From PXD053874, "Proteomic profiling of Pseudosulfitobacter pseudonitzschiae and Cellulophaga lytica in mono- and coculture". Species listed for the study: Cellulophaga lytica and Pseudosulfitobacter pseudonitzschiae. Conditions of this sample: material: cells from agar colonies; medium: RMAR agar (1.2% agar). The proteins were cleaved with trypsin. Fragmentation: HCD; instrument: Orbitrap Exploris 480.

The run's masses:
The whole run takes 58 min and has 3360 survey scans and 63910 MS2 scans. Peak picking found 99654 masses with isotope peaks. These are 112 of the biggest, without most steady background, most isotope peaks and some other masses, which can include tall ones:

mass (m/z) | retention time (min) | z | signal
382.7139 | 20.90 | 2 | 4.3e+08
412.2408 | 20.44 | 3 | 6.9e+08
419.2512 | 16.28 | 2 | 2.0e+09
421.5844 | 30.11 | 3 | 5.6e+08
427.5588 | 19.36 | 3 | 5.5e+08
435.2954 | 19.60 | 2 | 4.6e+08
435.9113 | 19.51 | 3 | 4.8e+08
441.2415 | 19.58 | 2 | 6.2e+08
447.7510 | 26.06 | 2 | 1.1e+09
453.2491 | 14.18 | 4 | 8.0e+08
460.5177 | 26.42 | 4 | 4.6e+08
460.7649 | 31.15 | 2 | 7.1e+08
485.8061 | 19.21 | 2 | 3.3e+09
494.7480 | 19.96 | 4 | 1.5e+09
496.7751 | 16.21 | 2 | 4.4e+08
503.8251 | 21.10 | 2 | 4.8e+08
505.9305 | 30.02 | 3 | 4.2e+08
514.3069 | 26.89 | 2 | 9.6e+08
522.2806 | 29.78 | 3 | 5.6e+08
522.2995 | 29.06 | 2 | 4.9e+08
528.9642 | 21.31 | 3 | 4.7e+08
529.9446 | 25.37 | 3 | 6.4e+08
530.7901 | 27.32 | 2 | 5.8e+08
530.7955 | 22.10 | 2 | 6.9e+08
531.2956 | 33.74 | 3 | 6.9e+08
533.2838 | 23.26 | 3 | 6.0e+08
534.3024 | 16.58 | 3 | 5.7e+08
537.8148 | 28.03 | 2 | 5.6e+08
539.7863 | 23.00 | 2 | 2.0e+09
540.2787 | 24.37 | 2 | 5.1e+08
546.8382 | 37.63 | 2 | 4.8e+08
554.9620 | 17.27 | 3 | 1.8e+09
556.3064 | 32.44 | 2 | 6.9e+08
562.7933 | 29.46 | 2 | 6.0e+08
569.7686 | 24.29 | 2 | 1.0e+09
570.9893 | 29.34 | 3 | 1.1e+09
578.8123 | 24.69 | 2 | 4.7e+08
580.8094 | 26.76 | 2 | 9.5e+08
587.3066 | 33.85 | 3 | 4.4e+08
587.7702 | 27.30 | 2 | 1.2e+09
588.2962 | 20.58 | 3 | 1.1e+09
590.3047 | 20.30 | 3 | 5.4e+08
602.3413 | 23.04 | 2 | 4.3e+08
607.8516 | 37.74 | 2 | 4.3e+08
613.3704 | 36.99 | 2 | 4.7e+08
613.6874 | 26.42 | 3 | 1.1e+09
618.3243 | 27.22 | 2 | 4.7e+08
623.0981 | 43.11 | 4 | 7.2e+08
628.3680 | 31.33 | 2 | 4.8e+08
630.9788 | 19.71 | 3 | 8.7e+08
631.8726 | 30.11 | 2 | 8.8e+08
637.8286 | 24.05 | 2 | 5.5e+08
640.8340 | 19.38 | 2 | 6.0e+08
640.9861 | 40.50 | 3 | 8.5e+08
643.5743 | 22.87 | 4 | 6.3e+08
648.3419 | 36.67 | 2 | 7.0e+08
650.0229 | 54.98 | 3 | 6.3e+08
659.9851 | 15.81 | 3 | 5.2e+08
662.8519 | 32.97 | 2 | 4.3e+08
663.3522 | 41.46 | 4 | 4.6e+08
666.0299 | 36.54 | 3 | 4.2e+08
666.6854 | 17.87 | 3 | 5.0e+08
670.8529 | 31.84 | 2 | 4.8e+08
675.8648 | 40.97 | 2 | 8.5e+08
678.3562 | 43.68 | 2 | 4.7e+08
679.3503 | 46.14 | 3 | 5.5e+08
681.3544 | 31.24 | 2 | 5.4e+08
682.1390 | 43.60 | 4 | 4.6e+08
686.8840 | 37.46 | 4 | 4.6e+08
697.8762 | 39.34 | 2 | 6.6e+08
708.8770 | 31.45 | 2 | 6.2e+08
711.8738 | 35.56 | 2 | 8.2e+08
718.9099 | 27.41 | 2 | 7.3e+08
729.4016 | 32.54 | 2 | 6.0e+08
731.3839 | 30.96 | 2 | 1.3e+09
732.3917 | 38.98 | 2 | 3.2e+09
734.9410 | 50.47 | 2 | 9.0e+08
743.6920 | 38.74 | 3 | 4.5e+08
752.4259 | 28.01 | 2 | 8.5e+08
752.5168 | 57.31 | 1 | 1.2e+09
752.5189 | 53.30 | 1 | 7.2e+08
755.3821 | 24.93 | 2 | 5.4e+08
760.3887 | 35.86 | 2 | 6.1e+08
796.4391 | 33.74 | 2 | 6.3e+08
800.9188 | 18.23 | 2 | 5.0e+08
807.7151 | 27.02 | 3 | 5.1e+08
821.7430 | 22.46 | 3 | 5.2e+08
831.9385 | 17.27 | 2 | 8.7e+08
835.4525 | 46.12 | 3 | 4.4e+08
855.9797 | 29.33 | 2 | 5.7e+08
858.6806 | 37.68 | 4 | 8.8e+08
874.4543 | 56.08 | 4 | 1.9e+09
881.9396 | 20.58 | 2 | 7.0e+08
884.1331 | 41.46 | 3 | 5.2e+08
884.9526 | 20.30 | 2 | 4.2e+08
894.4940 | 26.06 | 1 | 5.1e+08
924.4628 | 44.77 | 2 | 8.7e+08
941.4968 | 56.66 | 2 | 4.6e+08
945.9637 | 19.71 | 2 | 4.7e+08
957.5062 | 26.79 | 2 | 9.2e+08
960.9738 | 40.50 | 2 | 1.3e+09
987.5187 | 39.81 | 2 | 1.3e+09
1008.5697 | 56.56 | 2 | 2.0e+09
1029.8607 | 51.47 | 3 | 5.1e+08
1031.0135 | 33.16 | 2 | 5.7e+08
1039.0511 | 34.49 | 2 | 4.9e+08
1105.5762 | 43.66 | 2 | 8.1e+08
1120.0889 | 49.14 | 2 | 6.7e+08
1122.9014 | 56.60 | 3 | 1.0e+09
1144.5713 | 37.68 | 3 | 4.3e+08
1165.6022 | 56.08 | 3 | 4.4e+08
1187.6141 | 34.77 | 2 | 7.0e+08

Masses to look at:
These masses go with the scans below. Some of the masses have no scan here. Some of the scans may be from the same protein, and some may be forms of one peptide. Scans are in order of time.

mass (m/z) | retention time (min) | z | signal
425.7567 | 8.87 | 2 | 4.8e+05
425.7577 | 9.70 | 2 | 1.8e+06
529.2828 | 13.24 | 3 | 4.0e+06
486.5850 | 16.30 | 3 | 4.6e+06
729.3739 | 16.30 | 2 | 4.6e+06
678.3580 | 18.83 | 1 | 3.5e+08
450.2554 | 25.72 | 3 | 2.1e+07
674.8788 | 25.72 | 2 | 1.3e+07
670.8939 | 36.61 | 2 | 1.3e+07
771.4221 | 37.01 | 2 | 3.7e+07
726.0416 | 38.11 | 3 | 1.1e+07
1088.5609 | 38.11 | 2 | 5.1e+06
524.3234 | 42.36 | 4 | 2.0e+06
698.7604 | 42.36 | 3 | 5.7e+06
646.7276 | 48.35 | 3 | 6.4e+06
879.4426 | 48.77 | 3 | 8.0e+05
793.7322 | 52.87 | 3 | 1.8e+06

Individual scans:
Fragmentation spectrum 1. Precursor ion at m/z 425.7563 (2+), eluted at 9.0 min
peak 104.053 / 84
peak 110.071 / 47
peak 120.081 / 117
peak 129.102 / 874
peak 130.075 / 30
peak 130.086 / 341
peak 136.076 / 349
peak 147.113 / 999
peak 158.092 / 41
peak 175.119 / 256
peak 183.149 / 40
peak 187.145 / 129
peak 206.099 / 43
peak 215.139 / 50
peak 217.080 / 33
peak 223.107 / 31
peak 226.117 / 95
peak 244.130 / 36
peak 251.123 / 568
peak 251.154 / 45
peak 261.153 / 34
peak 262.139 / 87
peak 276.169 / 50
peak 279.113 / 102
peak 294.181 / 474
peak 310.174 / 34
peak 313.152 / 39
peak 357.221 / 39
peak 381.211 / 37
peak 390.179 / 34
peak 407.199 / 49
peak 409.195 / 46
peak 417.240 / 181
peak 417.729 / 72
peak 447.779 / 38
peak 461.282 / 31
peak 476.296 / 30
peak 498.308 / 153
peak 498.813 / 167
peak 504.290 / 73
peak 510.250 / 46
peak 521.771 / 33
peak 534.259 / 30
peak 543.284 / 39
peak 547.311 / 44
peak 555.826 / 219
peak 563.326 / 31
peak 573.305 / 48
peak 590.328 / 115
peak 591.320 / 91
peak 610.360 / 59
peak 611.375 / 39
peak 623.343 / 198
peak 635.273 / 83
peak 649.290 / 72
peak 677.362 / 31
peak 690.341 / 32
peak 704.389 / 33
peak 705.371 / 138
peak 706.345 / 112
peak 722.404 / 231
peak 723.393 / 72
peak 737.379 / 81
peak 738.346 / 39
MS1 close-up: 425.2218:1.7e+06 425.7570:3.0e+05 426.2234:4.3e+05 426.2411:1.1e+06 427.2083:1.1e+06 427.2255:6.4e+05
Fragment annotation: y_1 147.113 | y_2 310.174 | y_3 381.211 | y_4 510.250 | y_5 623.343 | y_6 722.404 | b_6 704.389 | y_1-18 129.102 | y_1-17 130.086 | y_6-17 705.371 | prec-17^2 417.240 | immonium Y 136.076
Best hit: KVIEAYK (prob. 98%)
From: PhoH-like protein (Celly_3197, F0REJ9)

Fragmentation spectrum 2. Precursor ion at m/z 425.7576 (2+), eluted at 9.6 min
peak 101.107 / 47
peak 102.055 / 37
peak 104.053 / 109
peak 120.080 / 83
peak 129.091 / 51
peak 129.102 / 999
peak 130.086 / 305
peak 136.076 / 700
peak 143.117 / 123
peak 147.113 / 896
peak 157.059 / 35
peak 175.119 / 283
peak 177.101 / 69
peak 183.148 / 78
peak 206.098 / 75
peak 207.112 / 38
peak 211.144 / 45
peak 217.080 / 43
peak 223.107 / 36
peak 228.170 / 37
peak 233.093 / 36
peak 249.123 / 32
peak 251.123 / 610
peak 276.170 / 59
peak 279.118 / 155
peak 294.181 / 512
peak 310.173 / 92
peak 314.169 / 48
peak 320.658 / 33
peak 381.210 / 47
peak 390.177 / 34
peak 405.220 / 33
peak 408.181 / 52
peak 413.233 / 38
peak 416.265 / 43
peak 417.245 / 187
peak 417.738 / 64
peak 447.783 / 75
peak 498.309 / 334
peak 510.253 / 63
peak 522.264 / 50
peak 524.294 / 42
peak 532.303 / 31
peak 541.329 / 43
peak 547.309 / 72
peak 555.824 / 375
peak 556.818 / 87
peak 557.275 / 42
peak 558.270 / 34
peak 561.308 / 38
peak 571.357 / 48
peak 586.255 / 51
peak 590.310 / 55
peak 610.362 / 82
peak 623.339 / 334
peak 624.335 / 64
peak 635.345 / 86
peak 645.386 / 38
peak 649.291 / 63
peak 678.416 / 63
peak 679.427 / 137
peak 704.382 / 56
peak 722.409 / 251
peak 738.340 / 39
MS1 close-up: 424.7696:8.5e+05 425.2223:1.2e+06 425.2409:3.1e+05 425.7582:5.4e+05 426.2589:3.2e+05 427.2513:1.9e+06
Same precursor as scan 1. Shared peaks include scan 1's y_1, y_2, y_3, y_4, y_5 and y_6.
Fragment annotation: y_1 147.113 | y_2 310.173 | y_3 381.210 | y_4 510.253 | y_5 623.339 | y_6 722.409 | b_2 228.170 | b_5 541.329 | y_1-18 129.102 | y_1-17 130.086 | b_2-17 211.144 | a_1 101.107 | prec-17^2 417.245 | internal-IEA 314.169 | immonium E 102.055 | immonium Y 136.076
Best hit: KVIEAYK (prob. 99%)
From: PhoH-like protein (Celly_3197, F0REJ9)

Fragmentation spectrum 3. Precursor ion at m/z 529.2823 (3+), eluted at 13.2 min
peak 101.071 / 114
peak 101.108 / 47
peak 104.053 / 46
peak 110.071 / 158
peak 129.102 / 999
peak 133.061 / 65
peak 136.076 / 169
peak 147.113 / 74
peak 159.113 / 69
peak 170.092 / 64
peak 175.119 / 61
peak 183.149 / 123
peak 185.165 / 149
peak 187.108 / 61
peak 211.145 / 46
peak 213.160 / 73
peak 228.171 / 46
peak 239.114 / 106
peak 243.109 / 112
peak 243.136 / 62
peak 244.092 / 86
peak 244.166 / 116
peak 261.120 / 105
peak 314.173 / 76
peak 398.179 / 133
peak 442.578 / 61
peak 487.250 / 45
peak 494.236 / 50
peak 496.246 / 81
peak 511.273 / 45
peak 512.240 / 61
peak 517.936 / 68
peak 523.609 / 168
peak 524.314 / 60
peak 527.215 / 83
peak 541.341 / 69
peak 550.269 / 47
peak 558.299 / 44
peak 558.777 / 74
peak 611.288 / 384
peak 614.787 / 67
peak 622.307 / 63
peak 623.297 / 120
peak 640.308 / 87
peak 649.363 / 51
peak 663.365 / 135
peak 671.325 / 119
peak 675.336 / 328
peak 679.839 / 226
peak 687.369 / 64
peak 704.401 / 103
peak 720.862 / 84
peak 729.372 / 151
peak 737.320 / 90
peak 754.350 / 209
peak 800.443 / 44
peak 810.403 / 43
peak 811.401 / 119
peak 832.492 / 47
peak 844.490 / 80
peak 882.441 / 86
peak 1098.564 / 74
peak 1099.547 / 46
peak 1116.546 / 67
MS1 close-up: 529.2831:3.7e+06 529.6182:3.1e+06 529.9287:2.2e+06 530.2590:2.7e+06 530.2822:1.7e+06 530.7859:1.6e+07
Against scan 2, the neutral mass is about 735.32 Da heavier. The peaks in common include scan 2's b_2 and b_5. Moved by the same mass: that scan's y_1 to 882.441 (y_7 here), y_3 to 1116.546 (y_9 here).
Fragment annotation: y_1 133.061 | y_2 261.120 | y_3 398.179 | y_4 527.215 | y_5 640.308 | y_6 754.350 | y_7 882.441 | y_9 1116.546 | y_9^2 558.777 | y_10^2 623.297 | y_11^2 679.839 | y_12^2 729.372 | b_2 228.171 | b_5 541.341 | b_6 704.401 | b_7 832.492 | b_11^2 663.365 | y_2-18 243.109 | y_2-17 244.092 | y_6-17 737.320 | y_9-17^2 550.269 | y_10-17^2 614.787 | y_11-17^2 671.325 | y_12-17^2 720.862 | b_2-17 211.145 | b_5-17 524.314 | b_6-17 687.369 | a_1 101.108 | prec-17^3 523.609 | internal-VI-28 185.165 | internal-VI 213.160 | internal-IE 243.136 | internal-IEA 314.173 | internal-NIEH 494.236 | immonium Q 101.071 | immonium H 110.071 | immonium Y 136.076
Best hit: KVIEAYKNIEHQN (prob. 99%)
From: PhoH-like protein (Celly_3197, F0REJ9)

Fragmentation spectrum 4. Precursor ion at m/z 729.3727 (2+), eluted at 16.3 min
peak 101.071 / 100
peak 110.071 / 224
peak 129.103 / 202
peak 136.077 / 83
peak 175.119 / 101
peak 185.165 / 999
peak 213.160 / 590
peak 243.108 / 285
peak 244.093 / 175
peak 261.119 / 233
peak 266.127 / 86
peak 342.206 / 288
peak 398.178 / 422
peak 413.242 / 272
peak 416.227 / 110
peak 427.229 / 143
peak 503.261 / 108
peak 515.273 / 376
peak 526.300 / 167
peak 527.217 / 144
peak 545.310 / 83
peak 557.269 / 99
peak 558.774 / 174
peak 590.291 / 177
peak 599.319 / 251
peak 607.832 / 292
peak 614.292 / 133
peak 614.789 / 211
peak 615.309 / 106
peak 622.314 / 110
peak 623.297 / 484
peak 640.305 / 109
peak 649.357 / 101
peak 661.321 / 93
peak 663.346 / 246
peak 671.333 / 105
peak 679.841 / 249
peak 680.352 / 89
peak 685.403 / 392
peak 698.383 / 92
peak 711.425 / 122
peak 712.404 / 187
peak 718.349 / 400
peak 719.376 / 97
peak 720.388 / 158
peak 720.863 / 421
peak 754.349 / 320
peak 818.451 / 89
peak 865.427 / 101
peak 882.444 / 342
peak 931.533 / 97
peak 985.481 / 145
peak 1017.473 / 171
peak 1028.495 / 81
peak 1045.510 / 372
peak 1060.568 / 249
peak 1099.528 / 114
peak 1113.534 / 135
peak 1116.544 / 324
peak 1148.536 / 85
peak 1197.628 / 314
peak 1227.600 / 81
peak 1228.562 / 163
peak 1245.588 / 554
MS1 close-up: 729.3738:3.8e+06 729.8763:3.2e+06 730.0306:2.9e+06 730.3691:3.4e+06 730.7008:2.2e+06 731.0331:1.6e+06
Relative to scan 3, this peptide measures about 128.09 Da lighter. The peaks in common include that scan's y_4, y_5, y_6, y_7, y_9, y_9^2, y_10^2 and y_11^2. Moved by the same mass, divided by the ion's charge: that scan's b_5 to 413.242 (b_4 here), b_11^2 to 599.319 (b_10^2 here).
Fragment annotation: y_2 261.119 | y_3 398.178 | y_4 527.217 | y_5 640.305 | y_6 754.349 | y_7 882.444 | y_8 1045.510 | y_9 1116.544 | y_9^2 558.774 | y_10 1245.588 | y_10^2 623.297 | y_11^2 679.841 | b_2 213.160 | b_3 342.206 | b_4 413.242 | b_7 818.451 | b_8 931.533 | b_9 1060.568 | b_10 1197.628 | b_10^2 599.319 | b_11^2 663.346 | y_2-18 243.108 | y_2-17 244.093 | y_7-17 865.427 | y_9-17 1099.528 | y_10-17 1228.562 | y_10-18^2 614.292 | y_10-17^2 614.789 | y_11-17^2 671.333 | a_2 185.165 | prec-17^2 720.863 | internal-HQ 266.127 | immonium Q 101.071 | immonium H 110.071 | immonium Y 136.077
Best hit: VIEAYKNIEHQN (prob. 99%)
From: PhoH-like protein (Celly_3197, F0REJ9)

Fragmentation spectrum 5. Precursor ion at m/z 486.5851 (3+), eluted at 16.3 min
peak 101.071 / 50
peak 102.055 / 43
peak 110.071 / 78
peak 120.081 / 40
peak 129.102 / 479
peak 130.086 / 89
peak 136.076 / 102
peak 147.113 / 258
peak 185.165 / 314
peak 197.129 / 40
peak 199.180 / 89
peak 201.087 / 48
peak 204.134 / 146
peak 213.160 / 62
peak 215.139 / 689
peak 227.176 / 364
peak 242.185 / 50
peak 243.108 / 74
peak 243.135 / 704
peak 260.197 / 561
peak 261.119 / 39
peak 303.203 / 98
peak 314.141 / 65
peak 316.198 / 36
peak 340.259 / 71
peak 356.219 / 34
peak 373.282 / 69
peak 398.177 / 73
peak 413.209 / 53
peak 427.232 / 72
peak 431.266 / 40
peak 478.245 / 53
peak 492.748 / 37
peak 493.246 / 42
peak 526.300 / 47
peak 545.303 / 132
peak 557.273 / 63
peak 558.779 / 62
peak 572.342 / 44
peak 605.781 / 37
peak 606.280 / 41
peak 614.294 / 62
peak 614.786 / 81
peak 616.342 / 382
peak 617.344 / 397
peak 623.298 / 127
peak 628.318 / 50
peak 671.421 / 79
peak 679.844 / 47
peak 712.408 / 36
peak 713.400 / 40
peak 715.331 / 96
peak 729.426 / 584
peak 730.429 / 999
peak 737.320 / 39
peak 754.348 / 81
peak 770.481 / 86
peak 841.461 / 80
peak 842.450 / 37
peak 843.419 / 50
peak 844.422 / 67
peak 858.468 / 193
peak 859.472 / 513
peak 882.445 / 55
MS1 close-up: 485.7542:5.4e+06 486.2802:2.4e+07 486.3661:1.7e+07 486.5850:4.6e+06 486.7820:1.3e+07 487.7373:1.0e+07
The same neutral mass as scan 4, at another charge and at about the same time. The peaks in common include scan 4's b_2, y_2, y_3, y_6, y_7, y_9^2, y_10^2 and y_11^2.
Fragment annotation: y_2 261.119 | y_3 398.177 | y_6 754.348 | y_7 882.445 | y_9^2 558.779 | y_10^2 623.298 | y_11^2 679.844 | b_2 213.160 | y_2-18 243.108 | y_6-17 737.320 | y_10-18^2 614.294 | y_10-17^2 614.786 | a_2 185.165 | immonium Q 101.071 | immonium E 102.055 | immonium H 110.071 | immonium Y 136.076
Best hit: VIEAYKNIEHQN (prob. 90%)
From: PhoH-like protein (Celly_3197, F0REJ9)
Probably mixed in: IEIANQVGK, 2+, precursor 486.28. Ions: y_1 147.113 | y_2 204.134 | b_2 243.135 | y_3 303.203 | b_3 356.219 | y_5 545.303 | y_6 616.342 | y_7 729.426 | y_8 858.468

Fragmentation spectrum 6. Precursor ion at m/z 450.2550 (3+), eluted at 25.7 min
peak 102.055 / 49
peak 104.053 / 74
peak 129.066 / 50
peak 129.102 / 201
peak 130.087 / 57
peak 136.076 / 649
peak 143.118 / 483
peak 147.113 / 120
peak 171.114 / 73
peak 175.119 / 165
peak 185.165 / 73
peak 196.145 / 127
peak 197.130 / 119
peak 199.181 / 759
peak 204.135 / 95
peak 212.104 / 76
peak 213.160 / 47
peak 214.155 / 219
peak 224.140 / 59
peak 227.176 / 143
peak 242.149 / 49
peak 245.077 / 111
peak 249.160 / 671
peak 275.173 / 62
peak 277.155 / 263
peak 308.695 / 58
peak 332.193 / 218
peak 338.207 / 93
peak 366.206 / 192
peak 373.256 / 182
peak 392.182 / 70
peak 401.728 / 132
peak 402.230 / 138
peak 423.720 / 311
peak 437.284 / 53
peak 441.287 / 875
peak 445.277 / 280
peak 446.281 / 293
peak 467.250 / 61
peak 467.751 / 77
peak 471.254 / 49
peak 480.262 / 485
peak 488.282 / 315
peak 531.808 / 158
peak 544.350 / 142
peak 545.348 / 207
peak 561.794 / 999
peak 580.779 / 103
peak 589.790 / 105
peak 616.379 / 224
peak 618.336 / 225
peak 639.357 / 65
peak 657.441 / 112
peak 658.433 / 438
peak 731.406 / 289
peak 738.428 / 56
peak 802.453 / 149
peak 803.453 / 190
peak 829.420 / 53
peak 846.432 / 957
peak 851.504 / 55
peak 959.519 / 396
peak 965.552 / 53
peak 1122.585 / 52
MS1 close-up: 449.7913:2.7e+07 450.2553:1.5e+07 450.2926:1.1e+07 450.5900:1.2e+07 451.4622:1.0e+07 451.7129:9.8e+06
Fragment annotation: y_1 175.119 | y_3 373.256 | y_4 488.282 | y_5 616.379 | y_5^2 308.695 | y_6 731.406 | y_6^2 366.206 | y_7 846.432 | y_7^2 423.720 | y_8 959.519 | y_8^2 480.262 | y_9 1122.585 | y_9^2 561.794 | y_10^2 618.336 | b_2 227.176 | y_4-17 471.254 | a_2 199.181 | internal-IY-28 249.160 | internal-IY 277.155 | internal-YLD 392.182 | immonium Y 136.076
Best hit: IIYLDDKDVVR (prob. 99%)
From: PhoH-like protein (Celly_3197, F0REJ9)
Probably mixed in: QILVLGAGK, 2+, precursor 449.79. Ions: y_1 147.113 | y_2 204.135 | b_2 242.149 | y_3 275.173 | y_4 332.193 | y_5 445.277 | y_6 544.350

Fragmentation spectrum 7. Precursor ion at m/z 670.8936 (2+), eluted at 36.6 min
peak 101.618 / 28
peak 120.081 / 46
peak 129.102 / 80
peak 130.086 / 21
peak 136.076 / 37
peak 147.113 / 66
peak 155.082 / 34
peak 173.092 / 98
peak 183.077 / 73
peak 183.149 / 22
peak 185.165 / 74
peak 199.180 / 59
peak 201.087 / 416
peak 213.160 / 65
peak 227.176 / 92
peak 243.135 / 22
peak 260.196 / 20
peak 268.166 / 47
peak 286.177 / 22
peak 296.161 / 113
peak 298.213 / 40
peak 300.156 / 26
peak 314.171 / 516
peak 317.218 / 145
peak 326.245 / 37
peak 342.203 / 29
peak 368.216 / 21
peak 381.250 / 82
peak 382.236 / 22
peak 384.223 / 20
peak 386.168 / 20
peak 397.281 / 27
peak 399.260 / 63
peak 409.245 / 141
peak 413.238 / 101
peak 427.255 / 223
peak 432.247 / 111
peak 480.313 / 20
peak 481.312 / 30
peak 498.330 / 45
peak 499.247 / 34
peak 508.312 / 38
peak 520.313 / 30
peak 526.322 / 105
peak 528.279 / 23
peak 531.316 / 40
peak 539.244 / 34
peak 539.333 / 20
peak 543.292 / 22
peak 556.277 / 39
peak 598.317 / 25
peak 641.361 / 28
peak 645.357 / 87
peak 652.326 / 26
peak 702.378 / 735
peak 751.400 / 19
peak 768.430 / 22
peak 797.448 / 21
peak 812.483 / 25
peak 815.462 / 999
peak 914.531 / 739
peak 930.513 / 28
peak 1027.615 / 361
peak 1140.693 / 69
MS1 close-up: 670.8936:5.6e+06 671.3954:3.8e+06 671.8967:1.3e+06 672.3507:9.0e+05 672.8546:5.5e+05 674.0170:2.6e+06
Fragment annotation: y_1 147.113 | y_2 260.196 | y_3 317.218 | y_4 432.247 | y_5 531.316 | y_6 645.357 | y_7 702.378 | y_8 815.462 | y_9 914.531 | y_10 1027.615 | y_11 1140.693 | b_2 201.087 | b_3 314.171 | b_4 427.255 | b_5 526.322 | y_1-18 129.102 | y_1-17 130.086 | y_8-18 797.448 | b_2-18 183.077 | b_3-18 296.161 | b_4-18 409.245 | b_5-18 508.312 | a_2 173.092 | a_3 286.177 | a_4 399.260 | a_5 498.330 | internal-LV-28 185.165 | internal-LL-28 199.180 | internal-LV 213.160 | internal-LL 227.176 | internal-ALL 298.213 | internal-LLV 326.245 | internal-VLGN 384.223 | internal-GNVD 386.168 | internal-ALLV 397.281
Best hit: EALLVLGNVDGIK (prob. 99%)
From: PhoH-like protein (Celly_3197, F0REJ9)

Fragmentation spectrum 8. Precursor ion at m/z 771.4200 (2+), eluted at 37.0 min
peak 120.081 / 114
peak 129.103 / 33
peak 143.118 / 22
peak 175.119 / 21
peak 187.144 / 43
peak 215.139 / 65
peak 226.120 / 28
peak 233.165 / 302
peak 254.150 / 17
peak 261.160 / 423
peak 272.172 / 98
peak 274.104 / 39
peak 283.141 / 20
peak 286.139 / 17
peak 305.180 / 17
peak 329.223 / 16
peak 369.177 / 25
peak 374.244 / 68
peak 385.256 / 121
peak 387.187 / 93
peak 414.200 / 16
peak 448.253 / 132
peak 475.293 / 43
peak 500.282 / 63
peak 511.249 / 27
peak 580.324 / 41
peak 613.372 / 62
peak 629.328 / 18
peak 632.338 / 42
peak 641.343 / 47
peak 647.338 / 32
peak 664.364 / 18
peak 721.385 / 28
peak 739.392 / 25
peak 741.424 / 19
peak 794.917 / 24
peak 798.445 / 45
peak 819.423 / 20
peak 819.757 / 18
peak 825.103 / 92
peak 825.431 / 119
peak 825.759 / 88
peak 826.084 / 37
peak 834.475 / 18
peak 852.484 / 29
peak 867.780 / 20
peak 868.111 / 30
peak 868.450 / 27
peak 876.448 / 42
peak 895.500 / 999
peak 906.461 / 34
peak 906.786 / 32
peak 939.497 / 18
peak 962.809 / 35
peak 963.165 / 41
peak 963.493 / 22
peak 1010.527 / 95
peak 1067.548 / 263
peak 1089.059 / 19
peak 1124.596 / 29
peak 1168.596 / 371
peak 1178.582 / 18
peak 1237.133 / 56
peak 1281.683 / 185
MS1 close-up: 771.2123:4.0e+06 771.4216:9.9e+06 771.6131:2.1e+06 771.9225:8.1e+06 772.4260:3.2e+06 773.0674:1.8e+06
Fragment annotation: y_1 175.119 | y_2 272.172 | y_3 385.256 | y_4 500.282 | y_5 613.372 | y_6 741.424 | y_7 798.445 | y_8 895.500 | y_8^2 448.253 | y_9 1010.527 | y_10 1067.548 | y_11 1168.596 | y_12 1281.683 | y_12^2 641.343 | b_2 261.160 | b_3 374.244 | b_4 475.293 | b_6 647.338 | y_12-18^2 632.338 | b_6-18 629.328 | a_2 233.165 | internal-LT-28 187.144 | internal-LT 215.139 | internal-TGD 274.104 | internal-PGQ 283.141 | internal-LTGD 387.187 | internal-GQID 414.200 | internal-PGQID 511.249 | immonium F 120.081
Best hit: FLLTGDPGQIDLPR (prob. 99%)
From: PhoH-like protein (Celly_3197, F0REJ9)

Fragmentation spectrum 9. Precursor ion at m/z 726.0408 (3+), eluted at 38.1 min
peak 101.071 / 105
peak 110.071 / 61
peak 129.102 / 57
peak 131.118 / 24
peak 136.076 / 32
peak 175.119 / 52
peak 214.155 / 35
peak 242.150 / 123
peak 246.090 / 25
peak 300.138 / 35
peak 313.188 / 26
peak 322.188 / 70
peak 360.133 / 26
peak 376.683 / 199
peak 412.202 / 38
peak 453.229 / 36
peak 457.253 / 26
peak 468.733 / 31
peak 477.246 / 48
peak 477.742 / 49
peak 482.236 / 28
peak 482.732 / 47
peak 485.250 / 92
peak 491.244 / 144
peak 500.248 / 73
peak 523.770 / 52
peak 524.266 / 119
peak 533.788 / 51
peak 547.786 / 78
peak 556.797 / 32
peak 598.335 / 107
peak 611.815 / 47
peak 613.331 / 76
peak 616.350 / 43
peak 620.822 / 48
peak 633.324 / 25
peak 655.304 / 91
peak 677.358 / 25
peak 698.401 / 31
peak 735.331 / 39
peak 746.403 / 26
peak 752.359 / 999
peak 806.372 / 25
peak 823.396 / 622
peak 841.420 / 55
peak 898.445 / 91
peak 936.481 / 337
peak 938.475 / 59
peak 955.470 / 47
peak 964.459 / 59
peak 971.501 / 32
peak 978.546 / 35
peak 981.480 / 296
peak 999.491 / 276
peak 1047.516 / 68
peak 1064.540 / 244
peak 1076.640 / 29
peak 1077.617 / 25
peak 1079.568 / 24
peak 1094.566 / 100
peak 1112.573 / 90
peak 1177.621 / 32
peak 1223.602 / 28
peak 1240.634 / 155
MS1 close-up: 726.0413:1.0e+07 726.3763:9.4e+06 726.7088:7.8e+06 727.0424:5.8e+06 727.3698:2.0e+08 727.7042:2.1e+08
Fragment annotation: y_1 175.119 | y_3 453.229 | y_4 524.266 | y_5 655.304 | y_6 752.359 | y_6^2 376.683 | y_7 823.396 | y_7^2 412.202 | y_8 936.481 | y_9 1064.540 | y_10 1177.621 | b_3 322.188 | b_4 485.250 | b_5 598.335 | b_7 841.420 | b_8 898.445 | b_9 999.491 | b_9^2 500.248 | b_10 1112.573 | b_11 1240.634 | b_11^2 620.822 | b_12^2 677.358 | y_6-17 735.331 | y_7-17 806.372 | y_9-17 1047.516 | b_9-18 981.480 | b_9-18^2 491.244 | b_10-18 1094.566 | b_10-18^2 547.786 | b_11-17 1223.602 | b_11-18^2 611.815 | a_4 457.253 | a_9 971.501 | internal-IQ-28 214.155 | internal-IQ 242.150 | internal-APM 300.138 | internal-QIA 313.188 | immonium Q 101.071 | immonium H 110.071 | immonium Y 136.076
Best hit: LAHYIENGTIQIAPMAFMR (prob. 99%)
From: PhoH-like protein (Celly_3197, F0REJ9)

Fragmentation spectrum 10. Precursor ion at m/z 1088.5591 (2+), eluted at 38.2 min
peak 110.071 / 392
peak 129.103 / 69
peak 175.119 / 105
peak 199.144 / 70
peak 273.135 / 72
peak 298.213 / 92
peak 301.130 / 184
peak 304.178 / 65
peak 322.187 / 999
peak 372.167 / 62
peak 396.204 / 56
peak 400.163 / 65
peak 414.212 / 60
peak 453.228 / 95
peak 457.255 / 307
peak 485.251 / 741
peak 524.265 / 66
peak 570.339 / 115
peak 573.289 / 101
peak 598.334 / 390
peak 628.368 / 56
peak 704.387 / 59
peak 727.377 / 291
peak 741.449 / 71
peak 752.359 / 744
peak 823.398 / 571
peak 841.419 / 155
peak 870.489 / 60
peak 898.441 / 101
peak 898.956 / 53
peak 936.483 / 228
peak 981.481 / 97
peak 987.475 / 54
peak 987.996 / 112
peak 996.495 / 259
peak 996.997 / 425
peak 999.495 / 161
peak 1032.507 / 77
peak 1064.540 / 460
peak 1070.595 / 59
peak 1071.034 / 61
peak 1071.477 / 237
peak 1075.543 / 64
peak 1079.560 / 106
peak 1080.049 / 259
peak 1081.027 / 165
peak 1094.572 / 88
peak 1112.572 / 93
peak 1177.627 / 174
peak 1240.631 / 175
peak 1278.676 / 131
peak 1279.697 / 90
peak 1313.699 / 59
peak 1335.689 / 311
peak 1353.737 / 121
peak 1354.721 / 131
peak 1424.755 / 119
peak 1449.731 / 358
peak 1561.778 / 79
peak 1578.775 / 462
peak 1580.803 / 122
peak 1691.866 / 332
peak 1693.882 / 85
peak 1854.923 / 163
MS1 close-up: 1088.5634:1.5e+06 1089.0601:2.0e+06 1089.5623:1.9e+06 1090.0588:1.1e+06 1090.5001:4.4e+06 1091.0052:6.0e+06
Same neutral mass as scan 9, at another charge and at about the same time. Recurring here: scan 9's y_1, y_3, y_4, y_6, y_7, y_8, y_9 and y_10.
Fragment annotation: y_1 175.119 | y_3 453.228 | y_4 524.265 | y_6 752.359 | y_7 823.398 | y_8 936.483 | y_9 1064.540 | y_10 1177.627 | y_11 1278.676 | y_12 1335.689 | y_13 1449.731 | y_14 1578.775 | y_15 1691.866 | y_16 1854.923 | y_17^2 996.495 | b_3 322.187 | b_4 485.251 | b_5 598.334 | b_6 727.377 | b_7 841.419 | b_8 898.441 | b_9 999.495 | b_10 1112.572 | b_11 1240.631 | b_13 1424.755 | b_3-18 304.178 | b_9-18 981.481 | b_10-18 1094.572 | a_4 457.255 | a_5 570.339 | prec-18^2 1079.560 | prec-17^2 1080.049 | internal-HY-28 273.135 | internal-HY 301.130 | internal-AHY 372.167 | internal-HYI 414.212 | immonium H 110.071 | y_17^2+i 996.997
Best hit: LAHYIENGTIQIAPMAFMR (prob. 99%)
From: PhoH-like protein (Celly_3197, F0REJ9)

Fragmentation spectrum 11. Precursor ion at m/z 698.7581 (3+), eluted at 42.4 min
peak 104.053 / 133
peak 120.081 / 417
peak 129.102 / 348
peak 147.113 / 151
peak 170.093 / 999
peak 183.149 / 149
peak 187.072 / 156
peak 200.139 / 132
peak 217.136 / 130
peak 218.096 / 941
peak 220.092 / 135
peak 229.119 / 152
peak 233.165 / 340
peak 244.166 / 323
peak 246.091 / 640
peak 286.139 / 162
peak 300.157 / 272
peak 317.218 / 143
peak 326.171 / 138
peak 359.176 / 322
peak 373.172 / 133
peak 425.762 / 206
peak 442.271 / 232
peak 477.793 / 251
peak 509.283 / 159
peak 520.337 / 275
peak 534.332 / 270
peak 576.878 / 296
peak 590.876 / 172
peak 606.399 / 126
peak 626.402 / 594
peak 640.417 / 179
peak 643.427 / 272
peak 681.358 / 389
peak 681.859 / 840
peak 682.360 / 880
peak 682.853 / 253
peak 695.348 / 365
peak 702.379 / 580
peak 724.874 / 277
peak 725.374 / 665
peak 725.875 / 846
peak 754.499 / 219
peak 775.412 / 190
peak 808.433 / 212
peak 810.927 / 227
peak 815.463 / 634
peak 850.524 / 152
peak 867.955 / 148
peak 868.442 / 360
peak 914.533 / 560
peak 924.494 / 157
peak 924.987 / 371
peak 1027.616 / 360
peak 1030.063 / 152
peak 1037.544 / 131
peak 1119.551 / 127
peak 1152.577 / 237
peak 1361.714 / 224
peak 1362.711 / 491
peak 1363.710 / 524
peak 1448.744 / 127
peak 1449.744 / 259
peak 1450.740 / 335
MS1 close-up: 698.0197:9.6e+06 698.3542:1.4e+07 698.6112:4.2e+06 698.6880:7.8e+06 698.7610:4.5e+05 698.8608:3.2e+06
Compared with scan 7, this peptide measures about 753.48 Da heavier. Recurring here: that scan's y_1, y_3, y_7, y_8, y_9 and y_10.
Fragment annotation: y_1 147.113 | y_3 317.218 | y_7 702.379 | y_8 815.463 | y_9 914.533 | y_10 1027.616 | b_6 626.402 | b_7 754.499 | b_8^2 442.271 | b_9^2 477.793 | b_10^2 534.332 | b_11^2 590.876 | b_12^2 640.417 | y_1-18 129.102 | b_2-17^2 120.081 | internal-DGI 286.139
Best hit: RVISGLKEALLVLGNVDGIK (prob. 90%)
From: PhoH-like protein (Celly_3197, F0REJ9)
Probably mixed in: NMLDAVSPLDDLLGEHQPK, 3+, precursor 698.02. Ions: y_2 244.166 | b_2 246.091 | b_3 359.176 | y_4 509.283 | y_6 695.348 | y_7 808.433 | y_12 1361.714 | y_13 1448.744

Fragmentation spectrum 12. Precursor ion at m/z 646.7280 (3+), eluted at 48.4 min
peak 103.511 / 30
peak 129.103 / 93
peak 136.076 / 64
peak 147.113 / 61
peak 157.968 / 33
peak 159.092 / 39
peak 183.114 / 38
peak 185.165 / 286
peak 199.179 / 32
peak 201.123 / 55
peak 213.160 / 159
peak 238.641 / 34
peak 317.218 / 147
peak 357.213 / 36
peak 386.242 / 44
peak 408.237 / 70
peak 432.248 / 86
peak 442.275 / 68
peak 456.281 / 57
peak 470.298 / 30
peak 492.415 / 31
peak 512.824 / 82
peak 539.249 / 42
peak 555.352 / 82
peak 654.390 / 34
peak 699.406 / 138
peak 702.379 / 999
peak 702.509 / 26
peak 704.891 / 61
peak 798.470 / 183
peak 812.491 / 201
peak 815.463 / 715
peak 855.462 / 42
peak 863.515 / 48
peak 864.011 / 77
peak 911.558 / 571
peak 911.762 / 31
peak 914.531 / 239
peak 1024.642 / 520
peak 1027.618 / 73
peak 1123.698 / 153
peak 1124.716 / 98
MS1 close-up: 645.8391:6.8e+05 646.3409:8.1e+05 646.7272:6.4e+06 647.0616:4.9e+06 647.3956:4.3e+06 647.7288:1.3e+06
Relative to scan 11, the neutral mass is about 156.09 Da lighter. Recurring here: that scan's y_1, y_3, y_7, y_8, y_9 and y_10. Moved by the same mass, divided by the ion's charge: that scan's b_10^2 to 456.281 (b_9^2 here), b_11^2 to 512.824 (b_10^2 here).
Fragment annotation: y_1 147.113 | y_3 317.218 | y_4 432.248 | y_7 702.379 | y_8 815.463 | y_8^2 408.237 | y_9 914.531 | y_10 1027.618 | y_17^2 863.515 | b_2 213.160 | b_4 357.213 | b_5 470.298 | b_8 798.470 | b_9 911.558 | b_9^2 456.281 | b_10 1024.642 | b_10^2 512.824 | y_1-18 129.103 | a_2 185.165 | internal-IS-18 183.114 | internal-IS 201.123 | internal-SGLK 386.242 | y_17^2+i 864.011
Best hit: VISGLKEALLVLGNVDGIK (prob. 99%)
From: PhoH-like protein (Celly_3197, F0REJ9)

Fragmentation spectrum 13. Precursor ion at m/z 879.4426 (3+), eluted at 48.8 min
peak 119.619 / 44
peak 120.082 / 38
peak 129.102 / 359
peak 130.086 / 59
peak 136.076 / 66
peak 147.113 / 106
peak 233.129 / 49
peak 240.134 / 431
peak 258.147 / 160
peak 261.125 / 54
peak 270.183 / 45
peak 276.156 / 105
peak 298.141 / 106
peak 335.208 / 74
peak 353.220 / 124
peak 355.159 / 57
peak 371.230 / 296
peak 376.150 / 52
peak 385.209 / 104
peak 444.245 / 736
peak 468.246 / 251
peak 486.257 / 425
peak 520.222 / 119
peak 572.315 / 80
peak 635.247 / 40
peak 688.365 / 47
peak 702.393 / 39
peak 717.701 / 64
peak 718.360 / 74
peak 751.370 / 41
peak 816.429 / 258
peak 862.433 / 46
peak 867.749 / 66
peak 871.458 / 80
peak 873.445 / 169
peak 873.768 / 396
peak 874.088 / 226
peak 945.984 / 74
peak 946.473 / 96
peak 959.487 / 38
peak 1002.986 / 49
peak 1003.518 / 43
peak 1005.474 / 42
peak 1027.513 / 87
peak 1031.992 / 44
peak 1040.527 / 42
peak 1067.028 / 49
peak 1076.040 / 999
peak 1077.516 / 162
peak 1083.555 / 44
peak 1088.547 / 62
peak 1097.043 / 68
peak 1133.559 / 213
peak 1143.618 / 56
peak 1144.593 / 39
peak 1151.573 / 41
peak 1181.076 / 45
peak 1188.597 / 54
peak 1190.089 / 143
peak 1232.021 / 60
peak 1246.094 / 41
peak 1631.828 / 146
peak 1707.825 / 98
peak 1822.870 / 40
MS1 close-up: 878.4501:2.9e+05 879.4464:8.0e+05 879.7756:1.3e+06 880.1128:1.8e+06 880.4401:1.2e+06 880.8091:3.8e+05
Fragment annotation: y_1 147.113 | y_2 276.156 | y_4 444.245 | y_6 688.365 | y_8 959.487 | y_10 1143.618 | y_10^2 572.315 | y_14 1631.828 | y_14^2 816.429 | y_16^2 945.984 | y_17^2 1027.513 | y_18^2 1076.040 | y_19^2 1133.559 | y_20^2 1190.089 | b_2 258.147 | b_3 371.230 | b_4 486.257 | b_8 1005.474 | b_18^2 1097.043 | b_20^2 1181.076 | y_1-18 129.102 | y_1-17 130.086 | y_15-18^2 871.458 | y_18-18^2 1067.028 | b_2-18 240.134 | b_3-18 353.220 | b_4-18 468.246 | b_17-17^2 1031.992 | b_18-17^2 1088.547 | prec-18^3 873.445 | prec-17^3 873.768 | internal-PY-28 233.129 | internal-PY 261.125 | internal-PAE 298.141 | internal-DPY 376.150 | internal-PYMQ 520.222 | immonium Y 136.076
Best hit: EKLDPYMQPLYDALRDMIPAEK (prob. 99%)
From: PhoH-like protein (Celly_3197, F0REJ9)

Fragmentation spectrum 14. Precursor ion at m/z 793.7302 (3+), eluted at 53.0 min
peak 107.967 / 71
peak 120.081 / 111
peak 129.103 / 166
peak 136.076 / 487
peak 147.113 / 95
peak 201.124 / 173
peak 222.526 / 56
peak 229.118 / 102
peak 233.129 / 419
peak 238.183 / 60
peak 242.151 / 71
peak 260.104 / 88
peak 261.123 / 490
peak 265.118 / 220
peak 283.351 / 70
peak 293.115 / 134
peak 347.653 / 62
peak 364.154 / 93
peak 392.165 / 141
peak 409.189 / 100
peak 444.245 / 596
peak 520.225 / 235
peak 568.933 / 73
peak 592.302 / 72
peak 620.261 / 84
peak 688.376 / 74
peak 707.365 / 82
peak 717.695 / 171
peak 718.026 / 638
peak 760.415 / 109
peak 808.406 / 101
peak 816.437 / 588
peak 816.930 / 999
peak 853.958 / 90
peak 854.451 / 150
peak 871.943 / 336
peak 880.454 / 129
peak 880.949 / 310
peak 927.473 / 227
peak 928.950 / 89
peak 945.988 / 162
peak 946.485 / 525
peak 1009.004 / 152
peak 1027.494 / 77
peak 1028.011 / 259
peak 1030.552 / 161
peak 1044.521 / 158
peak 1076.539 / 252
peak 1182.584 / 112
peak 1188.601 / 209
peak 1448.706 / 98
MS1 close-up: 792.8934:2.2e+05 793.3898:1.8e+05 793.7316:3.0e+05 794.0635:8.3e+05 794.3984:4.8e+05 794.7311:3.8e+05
Against scan 13, this peptide measures about 257.14 Da lighter. Shared peaks include that scan's y_1, y_4, y_6, y_14^2, y_16^2 and y_17^2. Moved by the same mass: that scan's b_4 to 229.118 (b_2 here).
Fragment annotation: y_1 147.113 | y_4 444.245 | y_6 688.376 | y_14^2 816.437 | y_15^2 880.454 | y_16^2 945.988 | y_17^2 1027.494 | y_18^3 717.695 | b_2 229.118 | y_1-18 129.103 | y_15-17^2 871.943 | a_2 201.124 | internal-PYM 392.165 | internal-PYMQ 520.225 | immonium Y 136.076
Best hit: LDPYMQPLYDALRDMIPAEK (prob. 90%)
From: PhoH-like protein (Celly_3197, F0REJ9)

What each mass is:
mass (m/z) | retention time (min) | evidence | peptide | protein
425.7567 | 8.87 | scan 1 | KVIEAYK | PhoH-like protein (F0REJ9)
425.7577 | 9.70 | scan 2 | KVIEAYK | PhoH-like protein (F0REJ9)
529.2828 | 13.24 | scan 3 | KVIEAYKNIEHQN | PhoH-like protein (F0REJ9)
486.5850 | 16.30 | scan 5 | VIEAYKNIEHQN | PhoH-like protein (F0REJ9)
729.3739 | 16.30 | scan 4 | VIEAYKNIEHQN | PhoH-like protein (F0REJ9)
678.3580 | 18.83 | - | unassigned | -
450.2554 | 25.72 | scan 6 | IIYLDDKDVVR | PhoH-like protein (F0REJ9)
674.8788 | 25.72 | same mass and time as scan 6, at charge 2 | IIYLDDKDVVR | PhoH-like protein (F0REJ9)
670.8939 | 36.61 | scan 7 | EALLVLGNVDGIK | PhoH-like protein (F0REJ9)
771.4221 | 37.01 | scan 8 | FLLTGDPGQIDLPR | PhoH-like protein (F0REJ9)
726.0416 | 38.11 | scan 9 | LAHYIENGTIQIAPMAFMR | PhoH-like protein (F0REJ9)
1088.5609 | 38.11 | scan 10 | LAHYIENGTIQIAPMAFMR | PhoH-like protein (F0REJ9)
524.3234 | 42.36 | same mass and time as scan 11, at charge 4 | RVISGLKEALLVLGNVDGIK | PhoH-like protein (F0REJ9)
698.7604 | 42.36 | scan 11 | RVISGLKEALLVLGNVDGIK | PhoH-like protein (F0REJ9)
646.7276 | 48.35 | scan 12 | VISGLKEALLVLGNVDGIK | PhoH-like protein (F0REJ9)
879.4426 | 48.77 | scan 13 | EKLDPYMQPLYDALRDMIPAEK | PhoH-like protein (F0REJ9)
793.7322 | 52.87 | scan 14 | LDPYMQPLYDALRDMIPAEK | PhoH-like protein (F0REJ9)

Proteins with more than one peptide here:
- Scans 1, 2, 3, 4, 5, 6, 7, 8, 9, 10, 11, 12, 13 and 14: 11 peptides of PhoH-like protein (Celly_3197, F0REJ9). These scans cover residues 180-220, 255-299 and 305-317 of its 317 residues.